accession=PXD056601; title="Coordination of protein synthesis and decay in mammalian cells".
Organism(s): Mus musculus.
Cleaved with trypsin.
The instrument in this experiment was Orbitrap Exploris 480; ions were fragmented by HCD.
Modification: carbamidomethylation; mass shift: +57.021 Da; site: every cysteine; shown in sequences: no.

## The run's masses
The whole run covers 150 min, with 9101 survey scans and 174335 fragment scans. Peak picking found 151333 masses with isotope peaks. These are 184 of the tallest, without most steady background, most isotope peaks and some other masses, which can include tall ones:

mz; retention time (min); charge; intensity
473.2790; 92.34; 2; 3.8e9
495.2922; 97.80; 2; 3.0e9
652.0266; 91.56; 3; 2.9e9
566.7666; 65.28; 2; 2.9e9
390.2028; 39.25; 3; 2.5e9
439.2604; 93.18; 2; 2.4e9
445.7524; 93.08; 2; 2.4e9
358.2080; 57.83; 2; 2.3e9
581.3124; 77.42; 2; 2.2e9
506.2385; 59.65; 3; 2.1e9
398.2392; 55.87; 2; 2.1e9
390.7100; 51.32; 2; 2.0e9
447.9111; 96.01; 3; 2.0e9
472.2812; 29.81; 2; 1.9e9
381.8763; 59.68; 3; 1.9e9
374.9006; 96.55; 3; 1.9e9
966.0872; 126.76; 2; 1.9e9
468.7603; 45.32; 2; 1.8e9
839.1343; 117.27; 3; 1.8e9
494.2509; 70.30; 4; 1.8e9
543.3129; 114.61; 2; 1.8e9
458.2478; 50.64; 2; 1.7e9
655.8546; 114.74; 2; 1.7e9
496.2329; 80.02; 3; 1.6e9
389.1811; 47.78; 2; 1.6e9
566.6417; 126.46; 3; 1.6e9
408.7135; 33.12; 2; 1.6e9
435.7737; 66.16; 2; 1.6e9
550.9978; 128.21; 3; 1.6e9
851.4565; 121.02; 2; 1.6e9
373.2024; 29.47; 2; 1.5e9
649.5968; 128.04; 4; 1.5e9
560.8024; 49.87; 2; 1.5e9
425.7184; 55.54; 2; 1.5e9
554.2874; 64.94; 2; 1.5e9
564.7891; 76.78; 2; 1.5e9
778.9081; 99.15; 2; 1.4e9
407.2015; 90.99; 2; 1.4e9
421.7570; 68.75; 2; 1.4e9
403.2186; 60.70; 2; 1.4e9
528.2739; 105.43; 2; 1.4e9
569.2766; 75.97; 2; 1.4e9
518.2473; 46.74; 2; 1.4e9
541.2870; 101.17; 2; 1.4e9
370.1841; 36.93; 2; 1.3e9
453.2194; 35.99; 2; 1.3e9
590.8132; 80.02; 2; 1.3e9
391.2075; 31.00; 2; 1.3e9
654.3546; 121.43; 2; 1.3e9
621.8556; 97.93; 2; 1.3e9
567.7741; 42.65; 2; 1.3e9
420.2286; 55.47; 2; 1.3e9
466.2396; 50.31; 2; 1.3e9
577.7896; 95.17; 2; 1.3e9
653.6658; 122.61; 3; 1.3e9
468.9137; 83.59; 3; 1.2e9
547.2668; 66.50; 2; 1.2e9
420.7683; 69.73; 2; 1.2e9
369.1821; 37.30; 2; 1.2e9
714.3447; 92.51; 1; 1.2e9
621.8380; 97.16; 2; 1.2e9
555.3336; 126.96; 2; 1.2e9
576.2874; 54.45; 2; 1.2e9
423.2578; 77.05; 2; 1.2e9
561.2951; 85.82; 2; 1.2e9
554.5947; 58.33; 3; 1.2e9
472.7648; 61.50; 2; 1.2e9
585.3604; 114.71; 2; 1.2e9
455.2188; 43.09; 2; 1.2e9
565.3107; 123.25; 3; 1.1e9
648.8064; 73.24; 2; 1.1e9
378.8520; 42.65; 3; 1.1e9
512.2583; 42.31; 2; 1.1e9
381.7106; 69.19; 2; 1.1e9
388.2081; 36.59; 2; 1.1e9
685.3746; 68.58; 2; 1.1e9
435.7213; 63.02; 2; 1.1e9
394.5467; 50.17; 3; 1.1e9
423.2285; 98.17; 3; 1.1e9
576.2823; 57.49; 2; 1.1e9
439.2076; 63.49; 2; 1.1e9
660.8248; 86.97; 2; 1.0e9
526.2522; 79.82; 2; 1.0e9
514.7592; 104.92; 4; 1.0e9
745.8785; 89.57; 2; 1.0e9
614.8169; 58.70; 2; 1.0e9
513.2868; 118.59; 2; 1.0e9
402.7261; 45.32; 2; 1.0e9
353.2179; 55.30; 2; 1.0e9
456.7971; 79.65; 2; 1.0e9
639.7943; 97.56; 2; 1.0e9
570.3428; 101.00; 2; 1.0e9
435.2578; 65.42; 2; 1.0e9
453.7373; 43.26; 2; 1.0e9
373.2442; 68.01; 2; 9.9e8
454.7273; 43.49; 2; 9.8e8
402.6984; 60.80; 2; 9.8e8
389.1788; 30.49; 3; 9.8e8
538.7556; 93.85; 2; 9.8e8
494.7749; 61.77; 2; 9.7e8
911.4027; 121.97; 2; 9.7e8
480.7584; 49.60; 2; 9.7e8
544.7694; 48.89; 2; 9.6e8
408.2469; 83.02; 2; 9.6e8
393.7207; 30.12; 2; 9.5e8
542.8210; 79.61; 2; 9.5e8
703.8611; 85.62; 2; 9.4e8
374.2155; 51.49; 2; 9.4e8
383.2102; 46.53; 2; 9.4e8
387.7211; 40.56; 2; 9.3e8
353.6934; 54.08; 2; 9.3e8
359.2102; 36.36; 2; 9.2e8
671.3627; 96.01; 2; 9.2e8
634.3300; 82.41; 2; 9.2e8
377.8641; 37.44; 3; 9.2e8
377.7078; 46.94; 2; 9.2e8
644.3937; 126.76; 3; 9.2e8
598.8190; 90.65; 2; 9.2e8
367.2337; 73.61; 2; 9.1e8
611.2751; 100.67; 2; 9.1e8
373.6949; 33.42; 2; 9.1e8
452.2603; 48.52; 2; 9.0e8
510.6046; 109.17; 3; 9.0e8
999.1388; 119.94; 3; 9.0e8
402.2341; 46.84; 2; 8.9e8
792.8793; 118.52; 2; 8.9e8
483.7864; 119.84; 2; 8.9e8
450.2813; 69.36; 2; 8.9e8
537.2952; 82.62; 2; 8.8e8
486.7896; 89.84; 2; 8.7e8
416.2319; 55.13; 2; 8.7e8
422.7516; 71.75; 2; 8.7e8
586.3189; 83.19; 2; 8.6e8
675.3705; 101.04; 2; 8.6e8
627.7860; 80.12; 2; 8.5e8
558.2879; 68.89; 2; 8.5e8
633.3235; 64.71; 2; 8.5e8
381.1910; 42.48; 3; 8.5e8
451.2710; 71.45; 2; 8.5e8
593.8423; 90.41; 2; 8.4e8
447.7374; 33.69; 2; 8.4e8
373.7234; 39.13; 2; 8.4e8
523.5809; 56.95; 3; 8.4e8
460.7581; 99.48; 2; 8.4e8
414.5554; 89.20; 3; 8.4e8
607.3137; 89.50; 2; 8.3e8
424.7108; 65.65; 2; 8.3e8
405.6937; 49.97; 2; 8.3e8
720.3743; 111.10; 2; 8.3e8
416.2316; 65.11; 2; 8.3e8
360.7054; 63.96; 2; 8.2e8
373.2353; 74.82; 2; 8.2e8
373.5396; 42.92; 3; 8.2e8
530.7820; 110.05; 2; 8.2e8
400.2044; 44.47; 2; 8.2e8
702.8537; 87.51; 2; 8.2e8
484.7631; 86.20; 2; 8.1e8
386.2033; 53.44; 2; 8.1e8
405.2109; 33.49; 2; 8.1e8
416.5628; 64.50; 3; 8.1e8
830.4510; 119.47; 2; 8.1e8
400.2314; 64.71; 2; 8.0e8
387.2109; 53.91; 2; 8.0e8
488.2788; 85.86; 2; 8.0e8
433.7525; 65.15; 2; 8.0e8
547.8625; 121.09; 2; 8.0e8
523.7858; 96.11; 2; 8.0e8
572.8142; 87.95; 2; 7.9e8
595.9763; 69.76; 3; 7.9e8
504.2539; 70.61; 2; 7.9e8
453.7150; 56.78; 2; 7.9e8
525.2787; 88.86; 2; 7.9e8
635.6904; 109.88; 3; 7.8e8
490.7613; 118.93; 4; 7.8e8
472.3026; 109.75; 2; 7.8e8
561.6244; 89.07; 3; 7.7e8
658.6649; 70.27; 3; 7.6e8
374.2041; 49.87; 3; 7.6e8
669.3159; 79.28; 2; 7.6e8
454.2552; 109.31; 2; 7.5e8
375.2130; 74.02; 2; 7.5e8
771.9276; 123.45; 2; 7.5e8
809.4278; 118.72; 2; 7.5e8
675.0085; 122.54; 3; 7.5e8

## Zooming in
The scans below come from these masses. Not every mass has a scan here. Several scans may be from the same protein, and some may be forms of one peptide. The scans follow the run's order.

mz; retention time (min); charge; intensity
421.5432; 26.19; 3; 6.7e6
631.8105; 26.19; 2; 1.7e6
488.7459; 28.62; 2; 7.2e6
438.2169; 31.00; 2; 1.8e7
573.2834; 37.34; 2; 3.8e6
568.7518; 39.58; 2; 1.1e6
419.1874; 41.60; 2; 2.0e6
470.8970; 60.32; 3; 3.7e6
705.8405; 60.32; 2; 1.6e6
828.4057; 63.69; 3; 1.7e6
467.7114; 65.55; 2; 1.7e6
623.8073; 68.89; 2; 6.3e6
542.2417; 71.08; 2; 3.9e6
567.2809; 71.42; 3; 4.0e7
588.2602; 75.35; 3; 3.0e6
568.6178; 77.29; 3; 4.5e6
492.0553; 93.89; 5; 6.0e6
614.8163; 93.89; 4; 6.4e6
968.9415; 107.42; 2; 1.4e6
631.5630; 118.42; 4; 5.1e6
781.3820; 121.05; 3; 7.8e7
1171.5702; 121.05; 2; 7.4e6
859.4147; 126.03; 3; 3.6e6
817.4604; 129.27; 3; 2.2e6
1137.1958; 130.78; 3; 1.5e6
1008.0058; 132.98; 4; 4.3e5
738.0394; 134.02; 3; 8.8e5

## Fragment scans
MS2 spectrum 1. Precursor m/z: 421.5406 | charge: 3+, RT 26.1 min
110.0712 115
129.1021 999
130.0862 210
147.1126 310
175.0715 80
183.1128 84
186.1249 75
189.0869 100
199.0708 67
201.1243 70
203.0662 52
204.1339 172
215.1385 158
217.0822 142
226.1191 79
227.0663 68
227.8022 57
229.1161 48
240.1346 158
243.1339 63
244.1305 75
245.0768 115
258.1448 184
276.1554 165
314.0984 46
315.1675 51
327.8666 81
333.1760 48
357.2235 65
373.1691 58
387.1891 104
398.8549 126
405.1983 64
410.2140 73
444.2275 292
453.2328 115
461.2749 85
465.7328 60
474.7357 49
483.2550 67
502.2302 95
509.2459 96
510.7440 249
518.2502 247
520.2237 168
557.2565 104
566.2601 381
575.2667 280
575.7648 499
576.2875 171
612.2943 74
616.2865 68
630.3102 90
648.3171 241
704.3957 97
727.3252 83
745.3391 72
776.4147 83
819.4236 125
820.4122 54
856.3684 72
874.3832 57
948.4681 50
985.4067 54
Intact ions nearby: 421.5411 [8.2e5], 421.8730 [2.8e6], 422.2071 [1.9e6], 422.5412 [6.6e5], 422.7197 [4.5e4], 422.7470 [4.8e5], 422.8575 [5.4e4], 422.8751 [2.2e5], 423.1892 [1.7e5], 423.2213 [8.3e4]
Top hit: IEDEKKDEEK (prob. 99%)
Explained peaks:
| m/z | ion |
|---|---|
| 129.10 | y1-H2O+ |
| 130.09 | y1-NH3+ |
| 147.11 | y1+ |
| 215.14 | a2+ |
| 243.13 | b2+ |
| 258.14 | y2-H2O+ |
| 276.16 | y2+ |
| 373.17 | internal DEK |
| 387.19 | y3-H2O+ |
| 405.20 | y3+ |
| 444.23 | y7-H2O++ |
| 453.23 | y7++ |
| 502.23 | y8-NH3++ |
| 510.74 | y8++ |
| 520.22 | y4+ |
| 566.26 | y9-H2O++ |
| 575.27 | y9++ |
| 630.31 | y5-H2O+ |
| 648.32 | y5+ |
| 776.41 | y6+ |

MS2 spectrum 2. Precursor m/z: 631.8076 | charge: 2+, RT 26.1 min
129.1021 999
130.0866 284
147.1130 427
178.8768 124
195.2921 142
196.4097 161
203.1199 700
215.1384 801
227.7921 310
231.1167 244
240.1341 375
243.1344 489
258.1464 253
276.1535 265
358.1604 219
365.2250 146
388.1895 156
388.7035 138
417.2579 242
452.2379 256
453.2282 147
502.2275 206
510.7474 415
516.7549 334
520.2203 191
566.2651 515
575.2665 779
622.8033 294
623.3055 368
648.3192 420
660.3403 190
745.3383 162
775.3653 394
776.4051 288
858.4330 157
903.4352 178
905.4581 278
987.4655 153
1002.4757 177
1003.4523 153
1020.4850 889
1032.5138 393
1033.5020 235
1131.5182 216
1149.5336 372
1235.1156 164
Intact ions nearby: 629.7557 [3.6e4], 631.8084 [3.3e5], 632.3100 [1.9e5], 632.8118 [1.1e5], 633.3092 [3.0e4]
Same neutral mass as scan 1, in a different charge state and at about the same time. Shared peaks include that scan's y1+, y2+, y4+, y5+, y6+, y7++, y8++ and y9++.
Top hit: IEDEKKDEEK (prob. 99%)
Explained peaks:
| m/z | ion |
|---|---|
| 129.10 | y1-H2O+ |
| 130.09 | y1-NH3+ |
| 147.11 | y1+ |
| 215.14 | a2+ |
| 243.13 | b2+ |
| 258.15 | y2-H2O+ |
| 276.15 | y2+ |
| 358.16 | b3+ |
| 388.70 | y6++ |
| 453.23 | y7++ |
| 502.23 | y8-NH3++ |
| 510.75 | y8++ |
| 520.22 | y4+ |
| 566.27 | y9-H2O++ |
| 575.27 | y9++ |
| 622.80 | parent-H2O++ |
| 623.31 | parent-NH3++ |
| 648.32 | y5+ |
| 776.41 | y6+ |
| 858.43 | b7+ |
| 905.46 | y7+ |
| 987.47 | b8+ |
| 1002.48 | y8-H2O+ |
| 1003.45 | y8-NH3+ |
| 1020.49 | y8+ |
| 1131.52 | y9-H2O+ |
| 1149.53 | y9+ |

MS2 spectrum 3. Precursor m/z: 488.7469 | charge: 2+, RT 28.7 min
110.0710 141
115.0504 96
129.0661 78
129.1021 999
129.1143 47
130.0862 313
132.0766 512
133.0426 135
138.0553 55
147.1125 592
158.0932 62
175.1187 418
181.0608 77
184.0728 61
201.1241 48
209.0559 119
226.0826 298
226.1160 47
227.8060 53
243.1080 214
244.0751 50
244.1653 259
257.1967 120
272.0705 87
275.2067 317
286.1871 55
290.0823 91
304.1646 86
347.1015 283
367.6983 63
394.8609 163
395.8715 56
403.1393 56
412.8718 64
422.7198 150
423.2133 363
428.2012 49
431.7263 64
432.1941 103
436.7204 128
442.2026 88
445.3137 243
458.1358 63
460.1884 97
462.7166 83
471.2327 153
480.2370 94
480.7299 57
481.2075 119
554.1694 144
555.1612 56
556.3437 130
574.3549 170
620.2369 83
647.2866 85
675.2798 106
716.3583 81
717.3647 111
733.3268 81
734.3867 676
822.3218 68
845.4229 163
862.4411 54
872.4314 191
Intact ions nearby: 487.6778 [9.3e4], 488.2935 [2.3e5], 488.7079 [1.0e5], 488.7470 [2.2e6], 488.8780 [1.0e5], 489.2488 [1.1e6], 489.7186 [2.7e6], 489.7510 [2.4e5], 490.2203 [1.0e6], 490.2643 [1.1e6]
Top hit: NQCEGIKK (prob. 99%)
Explained peaks:
| m/z | ion |
|---|---|
| 129.10 | y1-H2O+ |
| 130.09 | y1-NH3+ |
| 133.04 | immonium C(cam) |
| 147.11 | y1+ |
| 226.08 | b2-NH3+ |
| 243.11 | b2+ |
| 257.20 | y2-H2O+ |
| 272.07 | internal CE-H2O |
| 275.21 | y2+ |
| 290.08 | internal CE |
| 347.10 | internal CEG |
| 367.70 | y6++ |
| 403.14 | b3+ |
| 422.72 | y7-H2O++ |
| 423.21 | y7-NH3++ |
| 431.73 | y7++ |
| 445.31 | y4+ |
| 460.19 | internal CEGI |
| 480.24 | parent-NH3++ |
| 556.34 | y5-H2O+ |
| 574.35 | y5+ |
| 717.36 | y6-NH3+ |
| 734.39 | y6+ |
| 845.42 | y7-NH3+ |
| 862.44 | y7+ |

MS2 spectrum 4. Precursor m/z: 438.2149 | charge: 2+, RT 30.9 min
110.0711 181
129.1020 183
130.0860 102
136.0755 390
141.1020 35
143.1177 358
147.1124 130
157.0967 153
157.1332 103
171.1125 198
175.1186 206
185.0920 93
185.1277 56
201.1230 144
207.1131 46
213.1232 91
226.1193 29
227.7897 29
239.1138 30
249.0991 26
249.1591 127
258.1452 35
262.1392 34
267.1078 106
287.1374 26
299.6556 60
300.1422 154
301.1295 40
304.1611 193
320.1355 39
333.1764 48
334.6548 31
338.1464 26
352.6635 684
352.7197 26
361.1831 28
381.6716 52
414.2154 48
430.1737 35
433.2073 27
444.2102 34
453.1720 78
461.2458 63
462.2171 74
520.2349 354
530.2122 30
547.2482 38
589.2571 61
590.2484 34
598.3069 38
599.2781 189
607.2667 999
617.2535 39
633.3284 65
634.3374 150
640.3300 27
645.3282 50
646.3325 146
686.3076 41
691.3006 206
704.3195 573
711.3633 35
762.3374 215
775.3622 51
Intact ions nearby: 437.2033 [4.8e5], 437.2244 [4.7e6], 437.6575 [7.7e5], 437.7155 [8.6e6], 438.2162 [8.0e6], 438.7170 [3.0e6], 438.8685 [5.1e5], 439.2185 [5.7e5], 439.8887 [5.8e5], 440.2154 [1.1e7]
Top hit: LYHEADK (prob. 98%)
Explained peaks:
| m/z | ion |
|---|---|
| 110.07 | immonium H |
| 129.10 | y1-H2O+ |
| 130.09 | y1-NH3+ |
| 136.08 | immonium Y |
| 147.11 | y1+ |
| 249.16 | a2+ |
| 262.14 | y2+ |
| 300.14 | y5++ |
| 320.14 | internal HEA-H2O |
| 333.18 | y3+ |
| 338.15 | internal HEA |
| 381.67 | y6++ |
| 414.22 | b3+ |
| 430.17 | internal YHE |
| 444.21 | y4-H2O+ |
| 453.17 | internal HEAD |
| 462.22 | y4+ |
| 599.28 | y5+ |
| 762.34 | y6+ |

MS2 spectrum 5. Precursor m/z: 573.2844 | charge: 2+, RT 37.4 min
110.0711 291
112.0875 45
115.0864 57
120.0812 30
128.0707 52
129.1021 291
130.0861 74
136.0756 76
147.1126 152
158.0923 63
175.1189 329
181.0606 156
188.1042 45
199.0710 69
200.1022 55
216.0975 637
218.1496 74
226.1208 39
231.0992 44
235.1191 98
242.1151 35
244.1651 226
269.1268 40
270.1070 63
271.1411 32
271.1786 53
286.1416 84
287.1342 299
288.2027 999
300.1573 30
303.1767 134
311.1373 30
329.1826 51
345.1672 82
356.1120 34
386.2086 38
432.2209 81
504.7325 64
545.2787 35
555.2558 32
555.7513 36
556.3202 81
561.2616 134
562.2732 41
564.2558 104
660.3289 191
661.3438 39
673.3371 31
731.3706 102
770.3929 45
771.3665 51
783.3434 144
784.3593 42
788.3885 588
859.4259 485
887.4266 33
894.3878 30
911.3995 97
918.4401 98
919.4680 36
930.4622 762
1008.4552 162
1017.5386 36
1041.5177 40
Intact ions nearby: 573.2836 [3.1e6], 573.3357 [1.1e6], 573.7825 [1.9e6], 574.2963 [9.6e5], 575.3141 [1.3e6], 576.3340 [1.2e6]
Top hit: SQAAGAVEEQR (prob. 90%)
Explained peaks:
| m/z | ion |
|---|---|
| 112.09 | immonium R-NH3 |
| 158.09 | y1-NH3+ |
| 175.12 | y1+ |
| 188.10 | a2+ |
| 199.07 | b2-NH3+ |
| 200.10 | internal QA |
| 216.10 | b2+ |
| 269.13 | b3-H2O+ |
| 270.11 | b3-NH3+ |
| 271.14 | internal QAA |
| 287.13 | b3+ |
| 300.16 | internal AVE |
| 303.18 | y2+ |
| 432.22 | y3+ |
| 561.26 | y4+ |
| 660.33 | y5+ |
| 731.37 | y6+ |
| 771.37 | y7-NH3+ |
| 788.39 | y7+ |
| 859.43 | y8+ |
| 930.46 | y9+ |

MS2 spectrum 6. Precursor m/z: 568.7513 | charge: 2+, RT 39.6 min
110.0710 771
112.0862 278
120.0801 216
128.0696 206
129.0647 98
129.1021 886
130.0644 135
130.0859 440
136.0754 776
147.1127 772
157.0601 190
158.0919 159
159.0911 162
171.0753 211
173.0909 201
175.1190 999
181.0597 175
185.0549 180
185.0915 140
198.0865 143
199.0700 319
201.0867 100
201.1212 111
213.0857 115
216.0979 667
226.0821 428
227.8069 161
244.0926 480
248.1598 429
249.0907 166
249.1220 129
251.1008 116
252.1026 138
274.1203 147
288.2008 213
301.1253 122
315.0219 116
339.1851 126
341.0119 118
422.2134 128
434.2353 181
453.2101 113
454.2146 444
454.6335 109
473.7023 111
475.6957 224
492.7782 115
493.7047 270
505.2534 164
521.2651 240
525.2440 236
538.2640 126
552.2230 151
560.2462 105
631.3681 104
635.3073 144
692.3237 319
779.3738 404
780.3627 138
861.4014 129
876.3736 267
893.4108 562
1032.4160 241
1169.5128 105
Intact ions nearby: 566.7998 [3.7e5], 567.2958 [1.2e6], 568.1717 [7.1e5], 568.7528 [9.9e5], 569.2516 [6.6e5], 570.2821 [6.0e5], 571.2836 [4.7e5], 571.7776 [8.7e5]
Top hit: NENSGNSWTK (prob. 99%)
Explained peaks:
| m/z | ion |
|---|---|
| 129.10 | y1-H2O+ |
| 130.09 | y1-NH3+ |
| 147.11 | y1+ |
| 159.09 | immonium W |
| 216.10 | a2+ |
| 226.08 | b2-H2O+ |
| 244.09 | b2+ |
| 248.16 | y2+ |
| 434.24 | y3+ |
| 521.27 | y4+ |
| 560.25 | parent-NH3++ |
| 635.31 | y5+ |
| 692.32 | y6+ |
| 779.37 | y7+ |
| 876.37 | y8-NH3+ |
| 893.41 | y8+ |

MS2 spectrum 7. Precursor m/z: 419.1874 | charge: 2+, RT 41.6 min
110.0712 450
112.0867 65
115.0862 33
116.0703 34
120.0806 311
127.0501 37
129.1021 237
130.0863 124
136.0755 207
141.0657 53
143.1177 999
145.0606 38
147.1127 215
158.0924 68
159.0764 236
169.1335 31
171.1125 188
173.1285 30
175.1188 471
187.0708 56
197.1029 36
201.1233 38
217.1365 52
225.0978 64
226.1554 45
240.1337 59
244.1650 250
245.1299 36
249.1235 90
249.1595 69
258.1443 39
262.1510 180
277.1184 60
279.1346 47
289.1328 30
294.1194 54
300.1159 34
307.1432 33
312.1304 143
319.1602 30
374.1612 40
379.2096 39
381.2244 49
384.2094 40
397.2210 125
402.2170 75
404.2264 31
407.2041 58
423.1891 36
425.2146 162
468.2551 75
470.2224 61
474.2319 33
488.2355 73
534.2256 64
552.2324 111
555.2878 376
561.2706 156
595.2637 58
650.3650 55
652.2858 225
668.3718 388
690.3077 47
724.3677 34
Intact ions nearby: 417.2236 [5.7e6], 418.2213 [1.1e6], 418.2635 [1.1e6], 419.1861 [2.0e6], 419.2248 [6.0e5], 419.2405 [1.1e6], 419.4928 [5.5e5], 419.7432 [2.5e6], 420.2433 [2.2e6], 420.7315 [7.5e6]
Top hit: FESPDSR (prob. 90%)
Explained peaks:
| m/z | ion |
|---|---|
| 112.09 | immonium R-NH3 |
| 120.08 | immonium F |
| 158.09 | y1-NH3+ |
| 175.12 | y1+ |
| 249.12 | a2+ |
| 262.15 | y2+ |
| 277.12 | b2+ |
| 474.23 | y4+ |
| 561.27 | y5+ |
| 690.31 | y6+ |

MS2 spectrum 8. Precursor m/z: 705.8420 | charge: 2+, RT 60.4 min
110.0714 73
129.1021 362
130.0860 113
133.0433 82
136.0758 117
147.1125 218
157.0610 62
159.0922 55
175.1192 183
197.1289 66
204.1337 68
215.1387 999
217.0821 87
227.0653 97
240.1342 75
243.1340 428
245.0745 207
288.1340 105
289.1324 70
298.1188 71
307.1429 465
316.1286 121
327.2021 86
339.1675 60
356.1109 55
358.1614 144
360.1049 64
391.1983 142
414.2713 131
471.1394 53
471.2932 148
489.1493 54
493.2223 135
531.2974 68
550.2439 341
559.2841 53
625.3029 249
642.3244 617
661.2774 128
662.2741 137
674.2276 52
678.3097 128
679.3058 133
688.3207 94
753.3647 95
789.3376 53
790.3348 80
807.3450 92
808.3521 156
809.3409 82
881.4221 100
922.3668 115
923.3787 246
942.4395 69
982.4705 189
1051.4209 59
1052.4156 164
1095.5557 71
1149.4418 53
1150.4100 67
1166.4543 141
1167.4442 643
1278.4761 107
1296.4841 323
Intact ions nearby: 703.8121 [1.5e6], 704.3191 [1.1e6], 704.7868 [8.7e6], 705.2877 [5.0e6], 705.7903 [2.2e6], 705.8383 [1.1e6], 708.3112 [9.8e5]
Top hit: EWLTQQPEHSR (prob. 90%)
Explained peaks:
| m/z | ion |
|---|---|
| 110.07 | immonium H |
| 159.09 | immonium W |
| 175.12 | y1+ |
| 288.13 | a2+ |
| 298.12 | b2-H2O+ |
| 316.13 | b2+ |
| 625.30 | y5+ |
| 753.36 | y6+ |
| 881.42 | y7+ |
| 982.47 | y8+ |
| 1095.56 | y9+ |
Probably co-isolated: IEDEDEQGWCK/2 at m/z 704.79, with y1+ 147.11, b2+ 243.13, y2+ 307.14, b3+ 358.16, y3+ 493.22, y4+ 550.24, y6+ 807.35, y7+ 922.37, y8+ 1051.42

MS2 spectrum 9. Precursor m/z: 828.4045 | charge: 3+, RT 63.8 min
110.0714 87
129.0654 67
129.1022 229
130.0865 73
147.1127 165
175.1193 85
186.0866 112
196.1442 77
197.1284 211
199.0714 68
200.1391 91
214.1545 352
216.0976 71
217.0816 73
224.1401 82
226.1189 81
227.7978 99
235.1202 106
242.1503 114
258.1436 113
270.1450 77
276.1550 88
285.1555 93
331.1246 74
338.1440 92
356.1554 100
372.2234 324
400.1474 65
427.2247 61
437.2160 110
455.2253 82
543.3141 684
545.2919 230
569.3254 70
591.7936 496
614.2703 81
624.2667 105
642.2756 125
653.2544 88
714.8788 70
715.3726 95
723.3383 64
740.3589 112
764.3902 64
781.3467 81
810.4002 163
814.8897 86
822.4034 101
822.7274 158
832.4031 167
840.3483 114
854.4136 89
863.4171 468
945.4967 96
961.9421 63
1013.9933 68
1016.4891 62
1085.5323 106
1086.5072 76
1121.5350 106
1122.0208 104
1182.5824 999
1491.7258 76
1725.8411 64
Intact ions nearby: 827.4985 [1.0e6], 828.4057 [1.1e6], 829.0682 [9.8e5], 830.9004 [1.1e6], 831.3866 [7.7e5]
Top hit: QLSENSVPHSSEDKLSSDPAVEK (prob. 90%)
Explained peaks:
| m/z | ion |
|---|---|
| 110.07 | immonium H |
| 129.10 | y1-H2O+ |
| 130.09 | y1-NH3+ |
| 147.11 | y1+ |
| 214.15 | a2+ |
| 224.14 | b2-H2O+ |
| 242.15 | b2+ |
| 258.14 | y2-H2O+ |
| 276.16 | y2+ |
| 331.12 | internal SEN |
| 543.31 | y5+ |
| 642.28 | b6-NH3+ |
| 653.25 | internal PHSSED |
| 740.36 | b7-H2O+ |
| 814.89 | y15++ |
| 822.40 | parent-H2O+++ |
| 822.73 | parent-NH3+++ |
| 832.40 | y8+ |
| 854.41 | y16-H2O++ |
| 863.42 | y16++ |
| 945.50 | y9+ |
| 961.94 | b18-H2O++ |
| 1121.54 | y21++ |
| 1491.73 | y14+ |
| 1725.84 | y16+ |

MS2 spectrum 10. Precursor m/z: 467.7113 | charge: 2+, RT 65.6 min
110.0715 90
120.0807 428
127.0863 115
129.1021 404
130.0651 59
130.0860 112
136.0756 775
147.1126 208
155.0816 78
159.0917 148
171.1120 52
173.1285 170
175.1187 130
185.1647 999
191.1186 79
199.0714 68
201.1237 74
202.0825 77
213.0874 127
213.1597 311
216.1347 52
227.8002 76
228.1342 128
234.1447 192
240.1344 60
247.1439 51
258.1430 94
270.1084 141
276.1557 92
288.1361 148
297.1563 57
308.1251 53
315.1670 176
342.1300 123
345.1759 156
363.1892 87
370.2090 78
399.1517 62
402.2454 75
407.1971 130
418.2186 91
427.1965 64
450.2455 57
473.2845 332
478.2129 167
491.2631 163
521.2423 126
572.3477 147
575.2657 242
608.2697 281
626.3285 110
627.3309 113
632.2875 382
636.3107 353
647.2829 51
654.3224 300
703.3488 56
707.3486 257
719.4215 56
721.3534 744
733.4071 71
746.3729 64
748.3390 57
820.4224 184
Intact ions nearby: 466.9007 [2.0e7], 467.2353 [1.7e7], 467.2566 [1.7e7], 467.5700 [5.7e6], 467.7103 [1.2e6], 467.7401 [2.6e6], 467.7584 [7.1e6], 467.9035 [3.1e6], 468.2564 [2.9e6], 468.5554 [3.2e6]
Top hit: WTNDGWR (prob. 60%); else PDELMDSK (prob. 10%); else other (prob. 30%)
The fragments do not clearly separate these candidates.
Explained peaks (top candidate):
| m/z | ion |
|---|---|
| 159.09 | immonium W |
| 175.12 | y1+ |
| 288.14 | b2+ |
| 418.22 | y3+ |
| 647.28 | y5+ |
| 748.34 | y6+ |
Probably co-isolated: KAFSGYLGPDESK/3 at m/z 466.90, with y1+ 147.11, y2+ 234.14, y3+ 363.19, y4+ 478.21, b5+ 491.26, y5+ 575.27, y6+ 632.29, b6+ 654.32

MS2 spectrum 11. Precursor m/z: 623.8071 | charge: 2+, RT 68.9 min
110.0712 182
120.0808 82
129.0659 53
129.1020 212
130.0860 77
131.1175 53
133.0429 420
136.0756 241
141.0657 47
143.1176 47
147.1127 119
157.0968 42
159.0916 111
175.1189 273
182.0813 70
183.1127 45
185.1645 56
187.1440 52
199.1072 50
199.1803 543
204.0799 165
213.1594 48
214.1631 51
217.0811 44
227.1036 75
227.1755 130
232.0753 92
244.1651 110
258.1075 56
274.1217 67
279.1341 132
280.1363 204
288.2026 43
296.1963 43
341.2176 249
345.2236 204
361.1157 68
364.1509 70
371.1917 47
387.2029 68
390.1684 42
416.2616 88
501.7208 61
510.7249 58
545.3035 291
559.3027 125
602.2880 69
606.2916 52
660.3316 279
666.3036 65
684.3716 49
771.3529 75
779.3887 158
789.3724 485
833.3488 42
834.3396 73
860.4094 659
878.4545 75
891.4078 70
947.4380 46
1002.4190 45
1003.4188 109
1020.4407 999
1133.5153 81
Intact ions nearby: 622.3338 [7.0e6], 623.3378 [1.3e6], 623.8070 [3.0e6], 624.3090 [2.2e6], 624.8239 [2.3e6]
Top hit: LLCAEDEQIR (prob. 99%)
Explained peaks:
| m/z | ion |
|---|---|
| 133.04 | immonium C(cam) |
| 175.12 | y1+ |
| 199.18 | a2+ |
| 204.08 | internal CA-CO |
| 227.18 | b2+ |
| 232.08 | internal CA |
| 258.11 | internal EQ |
| 274.12 | internal LC |
| 288.20 | y2+ |
| 361.12 | internal CAE |
| 371.19 | internal EQI |
| 387.20 | b3+ |
| 416.26 | y3+ |
| 501.72 | y8-H2O++ |
| 510.72 | y8++ |
| 545.30 | y4+ |
| 660.33 | y5+ |
| 789.37 | y6+ |
| 860.41 | y7+ |
| 1003.42 | y8-NH3+ |
| 1020.44 | y8+ |
| 1133.52 | y9+ |

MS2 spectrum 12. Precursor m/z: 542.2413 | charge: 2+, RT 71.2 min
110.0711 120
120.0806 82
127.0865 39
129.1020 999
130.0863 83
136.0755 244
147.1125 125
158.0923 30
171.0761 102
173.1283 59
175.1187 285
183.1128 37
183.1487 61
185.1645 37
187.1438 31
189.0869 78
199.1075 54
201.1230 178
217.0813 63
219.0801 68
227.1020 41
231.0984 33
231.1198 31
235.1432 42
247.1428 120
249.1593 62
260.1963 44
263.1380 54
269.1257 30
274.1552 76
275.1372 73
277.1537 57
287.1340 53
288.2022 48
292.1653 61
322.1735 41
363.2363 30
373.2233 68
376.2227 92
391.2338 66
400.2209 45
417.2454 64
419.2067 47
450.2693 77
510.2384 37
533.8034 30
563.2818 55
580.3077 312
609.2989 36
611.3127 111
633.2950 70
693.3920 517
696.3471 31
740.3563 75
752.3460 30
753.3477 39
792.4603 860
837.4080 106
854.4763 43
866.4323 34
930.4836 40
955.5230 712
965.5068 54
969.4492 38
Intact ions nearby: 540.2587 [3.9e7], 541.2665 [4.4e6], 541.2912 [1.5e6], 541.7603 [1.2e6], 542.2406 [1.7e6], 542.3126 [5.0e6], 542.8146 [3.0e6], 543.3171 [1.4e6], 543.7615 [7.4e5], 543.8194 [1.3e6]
Top hit: unknown

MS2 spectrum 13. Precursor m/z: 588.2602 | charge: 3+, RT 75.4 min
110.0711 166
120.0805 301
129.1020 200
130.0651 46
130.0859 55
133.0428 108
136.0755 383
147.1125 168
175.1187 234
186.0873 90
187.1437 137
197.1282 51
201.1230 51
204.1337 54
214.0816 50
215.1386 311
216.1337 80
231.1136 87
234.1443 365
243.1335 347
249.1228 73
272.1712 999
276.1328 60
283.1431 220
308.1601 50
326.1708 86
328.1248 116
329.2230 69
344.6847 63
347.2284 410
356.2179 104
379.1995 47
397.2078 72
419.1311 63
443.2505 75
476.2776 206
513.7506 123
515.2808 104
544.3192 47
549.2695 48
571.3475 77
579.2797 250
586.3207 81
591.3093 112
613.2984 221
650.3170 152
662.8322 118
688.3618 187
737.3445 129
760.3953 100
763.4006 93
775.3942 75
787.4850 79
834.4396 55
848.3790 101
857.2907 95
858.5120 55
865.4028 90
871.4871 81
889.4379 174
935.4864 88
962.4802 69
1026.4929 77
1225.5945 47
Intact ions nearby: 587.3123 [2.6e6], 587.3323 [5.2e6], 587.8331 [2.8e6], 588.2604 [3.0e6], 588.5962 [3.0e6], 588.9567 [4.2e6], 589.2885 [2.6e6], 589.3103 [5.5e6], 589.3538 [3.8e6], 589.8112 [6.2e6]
Top hit: EFCADHDISPDTSLR (prob. 90%)
Explained peaks:
| m/z | ion |
|---|---|
| 110.07 | immonium H |
| 120.08 | immonium F |
| 133.04 | immonium C(cam) |
| 175.12 | y1+ |
| 249.12 | a2+ |
| 344.68 | y6++ |
| 379.20 | y7-H2O++ |
| 476.28 | y4+ |
| 591.31 | y5+ |
| 688.36 | y6+ |
| 775.39 | y7+ |
| 857.29 | b7-H2O+ |

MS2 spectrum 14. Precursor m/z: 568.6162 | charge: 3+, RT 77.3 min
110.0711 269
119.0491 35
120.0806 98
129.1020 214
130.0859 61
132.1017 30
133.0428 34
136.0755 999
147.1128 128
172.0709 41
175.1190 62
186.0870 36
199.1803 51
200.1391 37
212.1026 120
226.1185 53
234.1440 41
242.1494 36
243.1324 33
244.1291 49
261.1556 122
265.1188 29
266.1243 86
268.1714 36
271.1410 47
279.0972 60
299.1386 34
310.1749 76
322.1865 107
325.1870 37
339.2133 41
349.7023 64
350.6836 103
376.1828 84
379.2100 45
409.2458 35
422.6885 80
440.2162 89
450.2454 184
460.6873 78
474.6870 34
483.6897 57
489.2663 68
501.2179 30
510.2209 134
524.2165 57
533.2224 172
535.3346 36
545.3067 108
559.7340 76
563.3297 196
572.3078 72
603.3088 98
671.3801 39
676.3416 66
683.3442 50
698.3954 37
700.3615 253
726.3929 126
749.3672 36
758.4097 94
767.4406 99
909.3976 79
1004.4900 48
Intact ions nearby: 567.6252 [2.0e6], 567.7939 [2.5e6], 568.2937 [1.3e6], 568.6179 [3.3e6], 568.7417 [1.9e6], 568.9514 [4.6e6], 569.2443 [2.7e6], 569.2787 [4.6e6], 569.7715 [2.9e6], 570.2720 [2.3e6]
Top hit: ALHQLYYDPNIDNK (prob. 99%)
Explained peaks:
| m/z | ion |
|---|---|
| 110.07 | immonium H |
| 129.10 | y1-H2O+ |
| 130.09 | y1-NH3+ |
| 136.08 | immonium Y |
| 147.11 | y1+ |
| 212.10 | internal PN |
| 242.15 | internal QL |
| 244.13 | y2-NH3+ |
| 261.16 | y2+ |
| 266.12 | internal HQ |
| 279.10 | internal YD |
| 322.19 | b3+ |
| 325.19 | internal PNI |
| 350.68 | y6++ |
| 376.18 | y3+ |
| 379.21 | internal LHQ |
| 440.22 | internal LYY |
| 450.25 | b4+ |
| 489.27 | y4+ |
| 535.33 | a5+ |
| 563.33 | b5+ |
| 603.31 | y5+ |
| 698.40 | a6+ |
| 700.36 | y6+ |
| 726.39 | b6+ |
| 1004.49 | b8+ |

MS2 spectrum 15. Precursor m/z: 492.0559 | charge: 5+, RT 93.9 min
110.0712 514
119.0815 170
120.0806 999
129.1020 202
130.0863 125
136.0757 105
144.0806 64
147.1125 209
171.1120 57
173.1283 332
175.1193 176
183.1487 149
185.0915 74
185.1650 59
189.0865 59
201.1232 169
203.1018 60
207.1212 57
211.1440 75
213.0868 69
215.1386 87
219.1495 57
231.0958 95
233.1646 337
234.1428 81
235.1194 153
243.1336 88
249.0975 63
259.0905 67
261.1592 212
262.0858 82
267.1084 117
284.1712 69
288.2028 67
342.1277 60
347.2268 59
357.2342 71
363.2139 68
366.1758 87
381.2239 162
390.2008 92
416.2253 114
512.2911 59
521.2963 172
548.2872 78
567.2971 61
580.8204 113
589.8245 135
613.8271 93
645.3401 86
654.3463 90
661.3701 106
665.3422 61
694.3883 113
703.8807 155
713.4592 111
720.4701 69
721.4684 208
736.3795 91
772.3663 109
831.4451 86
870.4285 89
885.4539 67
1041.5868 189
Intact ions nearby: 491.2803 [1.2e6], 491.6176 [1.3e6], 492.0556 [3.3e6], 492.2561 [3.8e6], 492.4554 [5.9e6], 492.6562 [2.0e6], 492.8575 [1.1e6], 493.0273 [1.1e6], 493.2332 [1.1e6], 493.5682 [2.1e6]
Top hit: FLEETTESLVEHPIHAELPHK (prob. 99%)
Explained peaks:
| m/z | ion |
|---|---|
| 110.07 | immonium H |
| 120.08 | immonium F |
| 129.10 | y1-H2O+ |
| 130.09 | y1-NH3+ |
| 147.11 | y1+ |
| 173.13 | internal SL-CO |
| 183.15 | internal PI-CO |
| 185.09 | internal TT-H2O |
| 201.12 | internal SL |
| 203.10 | internal TT |
| 211.14 | internal PI |
| 213.09 | internal ET-H2O |
| 215.14 | internal LE-CO |
| 231.10 | internal ET |
| 233.16 | a2+ |
| 235.12 | internal HP |
| 243.13 | internal LE |
| 249.10 | internal EH-H2O |
| 259.09 | internal EE |
| 261.16 | b2+ |
| 267.11 | internal EH |
| 284.17 | y2+ |
| 363.21 | y3-H2O+ |
| 366.18 | internal VEH |
| 381.22 | y3+ |
| 390.20 | b3+ |
| 416.23 | y7++ |
| 512.29 | y9-H2O++ |
| 521.30 | y9++ |
| 580.82 | y10-H2O++ |
| 589.82 | y10++ |
| 645.34 | y11-H2O++ |
| 654.35 | y11++ |
| 661.37 | internal PIHAEL |
| 694.39 | y6+ |
| 703.88 | y12++ |
| 831.45 | y7+ |
| 1041.59 | y9+ |

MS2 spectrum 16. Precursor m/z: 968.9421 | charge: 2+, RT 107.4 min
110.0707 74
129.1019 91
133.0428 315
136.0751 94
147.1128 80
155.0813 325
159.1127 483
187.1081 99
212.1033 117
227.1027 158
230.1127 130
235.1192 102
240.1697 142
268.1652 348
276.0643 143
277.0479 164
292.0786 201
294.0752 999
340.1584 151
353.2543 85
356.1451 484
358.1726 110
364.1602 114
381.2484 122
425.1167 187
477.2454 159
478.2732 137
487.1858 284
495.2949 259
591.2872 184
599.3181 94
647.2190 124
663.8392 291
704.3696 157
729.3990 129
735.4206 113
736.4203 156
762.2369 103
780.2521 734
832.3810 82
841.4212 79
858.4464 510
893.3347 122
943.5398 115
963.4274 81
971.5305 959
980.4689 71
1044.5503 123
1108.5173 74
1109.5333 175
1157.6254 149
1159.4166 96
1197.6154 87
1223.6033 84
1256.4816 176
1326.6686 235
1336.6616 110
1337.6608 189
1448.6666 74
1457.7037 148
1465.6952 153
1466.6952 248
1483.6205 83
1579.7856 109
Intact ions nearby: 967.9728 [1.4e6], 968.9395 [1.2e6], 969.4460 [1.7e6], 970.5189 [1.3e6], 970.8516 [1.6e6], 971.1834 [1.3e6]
Top hit: SVPGILNPHEIPEEMCD (prob. 99%)
Explained peaks:
| m/z | ion |
|---|---|
| 110.07 | immonium H |
| 133.04 | immonium C(cam) |
| 159.11 | a2+ |
| 187.11 | b2+ |
| 268.17 | internal PGI |
| 276.06 | y2-H2O+ |
| 294.08 | y2+ |
| 356.15 | internal PEE |
| 364.16 | internal PHE |
| 381.25 | internal PGIL |
| 425.12 | y3+ |
| 477.25 | internal PHEI |
| 487.19 | internal PEEM |
| 495.29 | internal PGILN |
| 647.22 | internal PEEMC |
| 762.24 | y6-H2O+ |
| 780.25 | y6+ |
| 893.33 | y7+ |
| 1044.55 | b10+ |
| 1157.63 | b11+ |
| 1159.42 | y9+ |
| 1256.48 | y10+ |
| 1483.62 | y12+ |

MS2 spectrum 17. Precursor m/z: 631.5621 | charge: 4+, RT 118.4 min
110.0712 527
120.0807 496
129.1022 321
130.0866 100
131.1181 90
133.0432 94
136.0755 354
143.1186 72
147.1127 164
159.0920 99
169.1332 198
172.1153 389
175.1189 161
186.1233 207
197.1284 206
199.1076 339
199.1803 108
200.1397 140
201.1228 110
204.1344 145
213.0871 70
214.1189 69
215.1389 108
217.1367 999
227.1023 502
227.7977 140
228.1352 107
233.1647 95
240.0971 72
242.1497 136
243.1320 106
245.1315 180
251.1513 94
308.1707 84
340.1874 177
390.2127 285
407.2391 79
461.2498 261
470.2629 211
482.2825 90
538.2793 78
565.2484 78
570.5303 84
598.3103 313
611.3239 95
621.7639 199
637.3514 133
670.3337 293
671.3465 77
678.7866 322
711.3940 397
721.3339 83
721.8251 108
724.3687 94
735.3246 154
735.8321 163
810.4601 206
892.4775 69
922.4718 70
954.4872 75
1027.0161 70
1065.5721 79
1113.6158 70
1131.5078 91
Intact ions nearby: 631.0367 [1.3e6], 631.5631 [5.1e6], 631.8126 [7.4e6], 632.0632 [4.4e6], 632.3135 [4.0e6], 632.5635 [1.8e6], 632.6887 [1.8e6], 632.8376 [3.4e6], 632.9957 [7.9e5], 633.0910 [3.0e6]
Top hit: MLPELFQCHGSADNLVLHAWGK (prob. 90%)
Explained peaks:
| m/z | ion |
|---|---|
| 110.07 | immonium H |
| 120.08 | immonium F |
| 129.10 | y1-H2O+ |
| 130.09 | y1-NH3+ |
| 133.04 | immonium C(cam) |
| 147.11 | y1+ |
| 159.09 | immonium W |
| 186.12 | y2-H2O+ |
| 204.13 | y2+ |
| 217.14 | a2+ |
| 245.13 | b2+ |
| 340.19 | internal LPE |
| 390.21 | y3+ |
| 461.25 | y4+ |
| 570.53 | y20++++ |
| 598.31 | y5+ |
| 711.39 | y6+ |
| 810.46 | y7+ |
| 1027.02 | y18++ |

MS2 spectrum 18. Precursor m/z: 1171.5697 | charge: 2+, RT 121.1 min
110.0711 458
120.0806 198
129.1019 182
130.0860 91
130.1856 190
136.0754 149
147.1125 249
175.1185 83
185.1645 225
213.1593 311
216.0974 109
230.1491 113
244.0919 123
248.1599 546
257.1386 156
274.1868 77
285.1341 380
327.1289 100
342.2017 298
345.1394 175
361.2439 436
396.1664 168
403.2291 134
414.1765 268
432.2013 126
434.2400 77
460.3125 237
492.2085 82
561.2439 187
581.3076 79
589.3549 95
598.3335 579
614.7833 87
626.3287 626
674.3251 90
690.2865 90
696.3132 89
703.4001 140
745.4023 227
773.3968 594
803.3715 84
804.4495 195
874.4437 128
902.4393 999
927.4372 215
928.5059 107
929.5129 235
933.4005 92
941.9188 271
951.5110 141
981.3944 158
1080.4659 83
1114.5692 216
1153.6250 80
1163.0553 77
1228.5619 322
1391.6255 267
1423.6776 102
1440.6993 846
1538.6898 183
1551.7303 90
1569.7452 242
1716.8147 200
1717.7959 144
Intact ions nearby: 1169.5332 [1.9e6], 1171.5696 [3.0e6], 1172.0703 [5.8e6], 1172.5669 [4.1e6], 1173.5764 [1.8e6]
Top hit: VLEFHFEPNDYFTNEVLTK (prob. 99%)
Explained peaks:
| m/z | ion |
|---|---|
| 110.07 | immonium H |
| 120.08 | immonium F |
| 129.10 | y1-H2O+ |
| 130.09 | y1-NH3+ |
| 136.08 | immonium Y |
| 147.11 | y1+ |
| 185.16 | a2+ |
| 213.16 | b2+ |
| 216.10 | internal TN |
| 230.15 | y2-H2O+ |
| 244.09 | internal NE |
| 248.16 | y2+ |
| 257.14 | internal FH-CO |
| 285.13 | internal FH |
| 327.13 | internal PND |
| 342.20 | b3+ |
| 345.14 | internal TNE |
| 361.24 | y3+ |
| 396.17 | internal EFH-H2O |
| 414.18 | internal EFH |
| 432.20 | internal FHF |
| 460.31 | y4+ |
| 492.21 | internal FTNE |
| 561.24 | internal EFHF |
| 589.35 | y5+ |
| 598.33 | a5+ |
| 614.78 | b10++ |
| 626.33 | b5+ |
| 696.31 | b11++ |
| 703.40 | y6+ |
| 745.40 | a6+ |
| 773.40 | b6+ |
| 804.45 | y7+ |
| 874.44 | a7+ |
| 902.44 | b7+ |
| 927.44 | y15++ |
| 933.40 | b15-NH3++ |
| 941.92 | b15++ |
| 951.51 | y8+ |
| 1114.57 | y9+ |
| 1163.06 | parent-NH3++ |
| 1228.56 | b10+ |
| 1391.63 | b11+ |
| 1423.68 | y12-NH3+ |
| 1440.70 | y12+ |
| 1538.69 | b12+ |
| 1551.73 | y13-H2O+ |
| 1569.75 | y13+ |
| 1716.81 | y14+ |

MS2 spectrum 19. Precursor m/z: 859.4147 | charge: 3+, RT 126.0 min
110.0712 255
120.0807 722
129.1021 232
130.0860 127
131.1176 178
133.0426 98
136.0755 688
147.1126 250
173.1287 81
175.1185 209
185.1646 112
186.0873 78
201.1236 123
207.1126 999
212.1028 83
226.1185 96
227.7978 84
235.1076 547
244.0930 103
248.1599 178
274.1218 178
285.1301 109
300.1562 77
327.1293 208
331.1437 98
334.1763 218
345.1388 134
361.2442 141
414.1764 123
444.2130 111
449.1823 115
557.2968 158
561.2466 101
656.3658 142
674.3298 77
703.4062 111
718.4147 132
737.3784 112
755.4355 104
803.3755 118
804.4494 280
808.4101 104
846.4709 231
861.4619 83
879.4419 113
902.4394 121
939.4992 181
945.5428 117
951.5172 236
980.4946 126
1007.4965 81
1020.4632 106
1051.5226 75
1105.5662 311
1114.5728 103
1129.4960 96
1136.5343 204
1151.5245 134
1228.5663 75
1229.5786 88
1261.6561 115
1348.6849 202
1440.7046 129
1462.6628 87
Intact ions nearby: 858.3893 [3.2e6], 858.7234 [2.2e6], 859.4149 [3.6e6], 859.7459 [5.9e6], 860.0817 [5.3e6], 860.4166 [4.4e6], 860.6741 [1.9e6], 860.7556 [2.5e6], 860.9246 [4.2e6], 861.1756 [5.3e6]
Relative to scan 18, this peptide measures about 234.10 Da heavier. The peaks in common include that scan's y1+, y2+, y3+, y6+, y7+, y8+, y9+ and y12+. Moved by the same mass: scan 18's b6+ to 1007.50 (b8+ here), b7+ to 1136.53 (b9+ here), b10+ to 1462.66 (b12+ here).
Top hit: SFVLEFHFEPNDYFTNEVLTK (prob. 99%)
Explained peaks:
| m/z | ion |
|---|---|
| 110.07 | immonium H |
| 120.08 | immonium F |
| 129.10 | y1-H2O+ |
| 130.09 | y1-NH3+ |
| 136.08 | immonium Y |
| 147.11 | y1+ |
| 207.11 | a2+ |
| 212.10 | internal PN |
| 235.11 | b2+ |
| 244.09 | internal NE |
| 248.16 | y2+ |
| 327.13 | internal PND |
| 334.18 | b3+ |
| 345.14 | internal TNE |
| 361.24 | y3+ |
| 414.18 | internal EFH |
| 561.25 | internal EFHF |
| 674.33 | b11++ |
| 703.41 | y6+ |
| 804.45 | y7+ |
| 951.52 | y8+ |
| 1007.50 | b8+ |
| 1114.57 | y9+ |
| 1136.53 | b9+ |
| 1440.70 | y12+ |
| 1462.66 | b12+ |

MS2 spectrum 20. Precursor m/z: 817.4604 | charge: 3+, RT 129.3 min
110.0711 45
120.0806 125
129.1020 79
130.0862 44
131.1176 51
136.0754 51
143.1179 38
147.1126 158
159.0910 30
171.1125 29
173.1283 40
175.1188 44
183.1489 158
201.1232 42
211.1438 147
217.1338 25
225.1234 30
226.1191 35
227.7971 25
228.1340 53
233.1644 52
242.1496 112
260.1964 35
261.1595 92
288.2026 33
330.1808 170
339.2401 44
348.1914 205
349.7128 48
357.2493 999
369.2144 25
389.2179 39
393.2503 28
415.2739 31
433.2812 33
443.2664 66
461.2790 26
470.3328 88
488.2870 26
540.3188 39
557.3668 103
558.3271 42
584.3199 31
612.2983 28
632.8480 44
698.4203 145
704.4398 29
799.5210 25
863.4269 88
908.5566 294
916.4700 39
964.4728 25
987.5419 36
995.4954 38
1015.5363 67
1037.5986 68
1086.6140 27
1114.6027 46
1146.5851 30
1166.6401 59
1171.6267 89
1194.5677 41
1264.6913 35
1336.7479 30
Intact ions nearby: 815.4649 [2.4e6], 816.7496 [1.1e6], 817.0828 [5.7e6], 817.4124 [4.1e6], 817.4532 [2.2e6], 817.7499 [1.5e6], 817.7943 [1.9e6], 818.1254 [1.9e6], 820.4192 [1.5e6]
Top hit: WDRPLFTVVGLEEPLPLAEIR (prob. 90%)
Explained peaks:
| m/z | ion |
|---|---|
| 120.08 | immonium F |
| 159.09 | immonium W |
| 175.12 | y1+ |
| 288.20 | y2+ |
| 330.18 | internal FTV-H2O |
| 348.19 | internal FTV |
| 349.71 | y6++ |
| 461.28 | internal LFTV |
| 488.29 | y4+ |
| 558.33 | internal PLFTV |
| 698.42 | y6+ |
| 908.56 | y8+ |
| 916.47 | b7+ |
| 987.54 | a8+ |
| 1015.54 | b8+ |
| 1037.60 | y9+ |
| 1086.61 | a9+ |
| 1114.60 | b9+ |
| 1166.64 | y10+ |
| 1171.63 | b10+ |
| 1336.75 | y12+ |

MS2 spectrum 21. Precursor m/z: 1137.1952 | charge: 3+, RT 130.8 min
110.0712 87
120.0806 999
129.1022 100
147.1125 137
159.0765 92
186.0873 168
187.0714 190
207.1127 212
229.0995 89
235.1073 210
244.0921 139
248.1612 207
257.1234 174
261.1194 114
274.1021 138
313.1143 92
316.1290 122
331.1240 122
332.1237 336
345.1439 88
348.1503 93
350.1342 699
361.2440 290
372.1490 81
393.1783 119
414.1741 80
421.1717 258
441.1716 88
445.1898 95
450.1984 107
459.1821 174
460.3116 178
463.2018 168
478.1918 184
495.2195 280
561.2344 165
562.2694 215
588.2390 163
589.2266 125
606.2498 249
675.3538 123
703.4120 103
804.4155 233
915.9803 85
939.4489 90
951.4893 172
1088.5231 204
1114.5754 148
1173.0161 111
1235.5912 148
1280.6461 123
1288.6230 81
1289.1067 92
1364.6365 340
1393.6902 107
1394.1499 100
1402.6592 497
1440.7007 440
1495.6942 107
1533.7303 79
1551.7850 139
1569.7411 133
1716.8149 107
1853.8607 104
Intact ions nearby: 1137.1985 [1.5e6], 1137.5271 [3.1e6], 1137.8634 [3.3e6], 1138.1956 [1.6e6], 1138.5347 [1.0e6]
Against scan 19, the neutral mass is about 833.34 Da heavier. Recurring here: scan 19's y1+, y2+, y3+, y9+ and y12+.
Top hit: FSDAGQPMSFVLEFHFEPNDYFTNEVLTK (prob. 99%)
Explained peaks:
| m/z | ion |
|---|---|
| 110.07 | immonium H |
| 120.08 | immonium F |
| 129.10 | y1-H2O+ |
| 147.11 | y1+ |
| 159.08 | internal DA-CO |
| 186.09 | internal GQ |
| 187.07 | internal DA |
| 207.11 | a2+ |
| 229.10 | internal PM |
| 235.11 | b2+ |
| 244.09 | internal NE |
| 248.16 | y2+ |
| 257.12 | internal AGQ |
| 274.10 | internal SDA |
| 331.12 | internal SDAG |
| 332.12 | b3-H2O+ |
| 350.13 | b3+ |
| 361.24 | y3+ |
| 372.15 | internal DAGQ |
| 393.18 | a4+ |
| 414.17 | internal EFH |
| 421.17 | b4+ |
| 450.20 | a5+ |
| 460.31 | y4+ |
| 463.20 | internal PMSF |
| 478.19 | b5+ |
| 562.27 | internal PMSFV |
| 588.24 | b6-H2O+ |
| 589.23 | b6-NH3+ |
| 606.25 | b6+ |
| 675.35 | internal PMSFVL |
| 1114.58 | y9+ |
| 1288.62 | y21++ |
| 1394.15 | y23-NH3++ |
| 1402.66 | y23++ |
| 1440.70 | y12+ |
| 1569.74 | y13+ |
| 1716.81 | y14+ |
| 1853.86 | y15+ |

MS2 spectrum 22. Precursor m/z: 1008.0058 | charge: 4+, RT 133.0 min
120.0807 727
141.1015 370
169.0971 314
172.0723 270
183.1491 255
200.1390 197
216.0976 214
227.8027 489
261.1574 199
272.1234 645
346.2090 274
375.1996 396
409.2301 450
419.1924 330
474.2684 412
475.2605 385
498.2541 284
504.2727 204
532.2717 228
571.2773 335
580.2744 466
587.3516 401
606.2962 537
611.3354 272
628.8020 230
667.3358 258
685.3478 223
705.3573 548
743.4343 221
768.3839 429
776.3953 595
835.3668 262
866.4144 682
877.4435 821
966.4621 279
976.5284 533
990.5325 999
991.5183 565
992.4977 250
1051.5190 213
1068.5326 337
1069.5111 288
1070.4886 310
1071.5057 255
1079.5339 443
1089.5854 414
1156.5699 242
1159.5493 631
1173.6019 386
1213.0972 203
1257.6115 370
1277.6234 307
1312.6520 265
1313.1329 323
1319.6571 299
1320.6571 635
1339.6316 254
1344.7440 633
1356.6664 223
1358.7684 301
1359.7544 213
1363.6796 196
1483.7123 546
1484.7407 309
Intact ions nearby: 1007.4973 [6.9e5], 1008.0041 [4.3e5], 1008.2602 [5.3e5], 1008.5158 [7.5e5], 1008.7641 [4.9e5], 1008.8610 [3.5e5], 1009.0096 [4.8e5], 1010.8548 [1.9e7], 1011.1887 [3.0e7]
Top hit: APPPHQSTQSQPLASGSFLHQLDQATSQVLTAVMEAQK (prob. 90%)
Explained peaks:
| m/z | ion |
|---|---|
| 120.08 | immonium F |
| 141.10 | a2+ |
| 169.10 | b2+ |
| 216.10 | internal ASG |
| 346.21 | y3+ |
| 475.26 | y4+ |
| 571.28 | b11-H2O++ |
| 580.27 | b11++ |
| 606.30 | y5+ |
| 628.80 | b12++ |
| 685.35 | b13++ |
| 705.36 | y6+ |
| 776.40 | y7+ |
| 877.44 | y8+ |
| 990.53 | y9+ |
| 1051.52 | b30+++ |
| 1089.59 | y10+ |
| 1159.55 | b11+ |
| 1213.10 | b23++ |
| 1312.65 | b25++ |
Probably co-isolated: DGVFLYFEDNAGVIVNNK/2 at m/z 1007.50, with y2+ 261.16, b3+ 272.12, y3+ 375.20, b4+ 419.19, y4+ 474.27, y5+ 587.35, y12+ 1319.66

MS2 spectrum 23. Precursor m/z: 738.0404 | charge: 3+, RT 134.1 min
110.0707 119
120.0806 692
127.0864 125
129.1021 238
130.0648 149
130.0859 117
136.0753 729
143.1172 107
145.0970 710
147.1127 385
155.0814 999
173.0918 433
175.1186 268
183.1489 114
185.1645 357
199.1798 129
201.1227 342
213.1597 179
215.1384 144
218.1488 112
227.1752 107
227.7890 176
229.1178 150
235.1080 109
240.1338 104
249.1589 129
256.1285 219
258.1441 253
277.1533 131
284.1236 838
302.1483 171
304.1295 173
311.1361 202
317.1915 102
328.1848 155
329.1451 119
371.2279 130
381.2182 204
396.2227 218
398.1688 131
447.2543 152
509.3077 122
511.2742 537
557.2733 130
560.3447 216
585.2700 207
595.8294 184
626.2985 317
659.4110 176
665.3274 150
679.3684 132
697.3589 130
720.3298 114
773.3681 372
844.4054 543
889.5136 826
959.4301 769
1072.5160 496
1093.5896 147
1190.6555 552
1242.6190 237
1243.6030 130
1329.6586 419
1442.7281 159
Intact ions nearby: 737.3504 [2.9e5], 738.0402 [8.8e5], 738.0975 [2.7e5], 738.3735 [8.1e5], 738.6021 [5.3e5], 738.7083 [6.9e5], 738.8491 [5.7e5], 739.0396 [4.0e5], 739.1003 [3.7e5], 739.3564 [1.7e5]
Top hit: TASSFYLLSGLLDAFDGHAAR (prob. 99%)
Explained peaks:
| m/z | ion |
|---|---|
| 110.07 | immonium H |
| 120.08 | immonium F |
| 136.08 | immonium Y |
| 145.10 | a2+ |
| 155.08 | b2-H2O+ |
| 173.09 | b2+ |
| 175.12 | y1+ |
| 199.18 | internal LL-CO |
| 201.12 | internal LS |
| 227.18 | internal LL |
| 229.12 | internal LD |
| 235.11 | internal SF |
| 240.13 | internal LSG-H2O |
| 249.16 | internal YL-CO |
| 258.14 | internal LSG |
| 277.15 | internal YL |
| 311.14 | internal FY |
| 317.19 | y3+ |
| 329.15 | b4-H2O+ |
| 371.23 | internal LLSG |
| 398.17 | internal SFY |
| 511.27 | y5+ |
| 626.30 | y6+ |
| 665.33 | y13++ |
| 773.37 | y7+ |
| 844.41 | y8+ |
| 959.43 | y9+ |
| 1072.52 | y10+ |
| 1242.62 | y12+ |
| 1329.66 | y13+ |
| 1442.73 | y14+ |

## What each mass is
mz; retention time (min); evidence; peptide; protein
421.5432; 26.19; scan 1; IEDEKKDEEK; Nap1l1
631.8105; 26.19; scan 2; IEDEKKDEEK; Nap1l1
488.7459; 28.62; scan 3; NQCEGIKK; Xpo1
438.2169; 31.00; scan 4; LYHEADK; Tiprl
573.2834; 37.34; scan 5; SQAAGAVEEQR; Kti12
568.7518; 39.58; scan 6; NENSGNSWTK; Scaf11
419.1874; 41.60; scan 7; FESPDSR; Kti12
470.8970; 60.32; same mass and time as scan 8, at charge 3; EWLTQQPEHSR; Supv3l1
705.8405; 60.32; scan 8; EWLTQQPEHSR; Supv3l1
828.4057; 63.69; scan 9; QLSENSVPHSSEDKLSSDPAVEK; Scaf11
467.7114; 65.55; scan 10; WTNDGWR (uncertain); Scaf11, if the peptide is right
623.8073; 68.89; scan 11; LLCAEDEQIR; Grb10
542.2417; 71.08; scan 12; unlabelled; -
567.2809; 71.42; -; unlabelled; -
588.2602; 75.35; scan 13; EFCADHDISPDTSLR; Scaf11
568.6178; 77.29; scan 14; ALHQLYYDPNIDNK; Ipo13
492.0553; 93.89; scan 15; FLEETTESLVEHPIHAELPHK; Scaf11
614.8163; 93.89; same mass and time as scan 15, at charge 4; FLEETTESLVEHPIHAELPHK; Scaf11
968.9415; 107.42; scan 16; SVPGILNPHEIPEEMCD; Xpo1
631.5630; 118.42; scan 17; MLPELFQCHGSADNLVLHAWGK; Lyplal1
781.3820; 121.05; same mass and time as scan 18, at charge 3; VLEFHFEPNDYFTNEVLTK; Nap1l1
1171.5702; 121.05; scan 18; VLEFHFEPNDYFTNEVLTK; Nap1l1
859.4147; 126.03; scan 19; SFVLEFHFEPNDYFTNEVLTK; Nap1l1
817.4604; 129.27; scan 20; WDRPLFTVVGLEEPLPLAEIR; Kti12
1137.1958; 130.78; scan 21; FSDAGQPMSFVLEFHFEPNDYFTNEVLTK; Nap1l1
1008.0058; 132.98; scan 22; APPPHQSTQSQPLASGSFLHQLDQATSQVLTAVMEAQK; Kti12
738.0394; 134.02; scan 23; TASSFYLLSGLLDAFDGHAAR; Cdipt

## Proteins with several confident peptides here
- Scans 1, 2, 18, 19 and 21: 4 peptides of Nucleosome assembly protein 1-like 1 (Nap1l1, P28656). These scans cover residues 152-161 and 203-231 of its 391 residues.
- Scans 3 and 16: 2 peptides of Exportin-1 (Xpo1, Q6P5F9). These scans cover residues 97-104 and 1055-1071 of its 1071 residues.
- Scans 5, 7, 20 and 22: 4 peptides of Protein KTI12 homolog (Kti12, Q9D1R2). These scans cover residues 144-154, 213-219, 222-242 and 250-287 of its 351 residues.
- Scans 6, 9, 13 and 15: 4 peptides of SR-related CTD-associated factor 11 (Scaf11, E9PZM7). These scans cover residues 490-504, 709-729, 772-794 and 1077-1086 of its 1456 residues. Scan 10 may belong here too.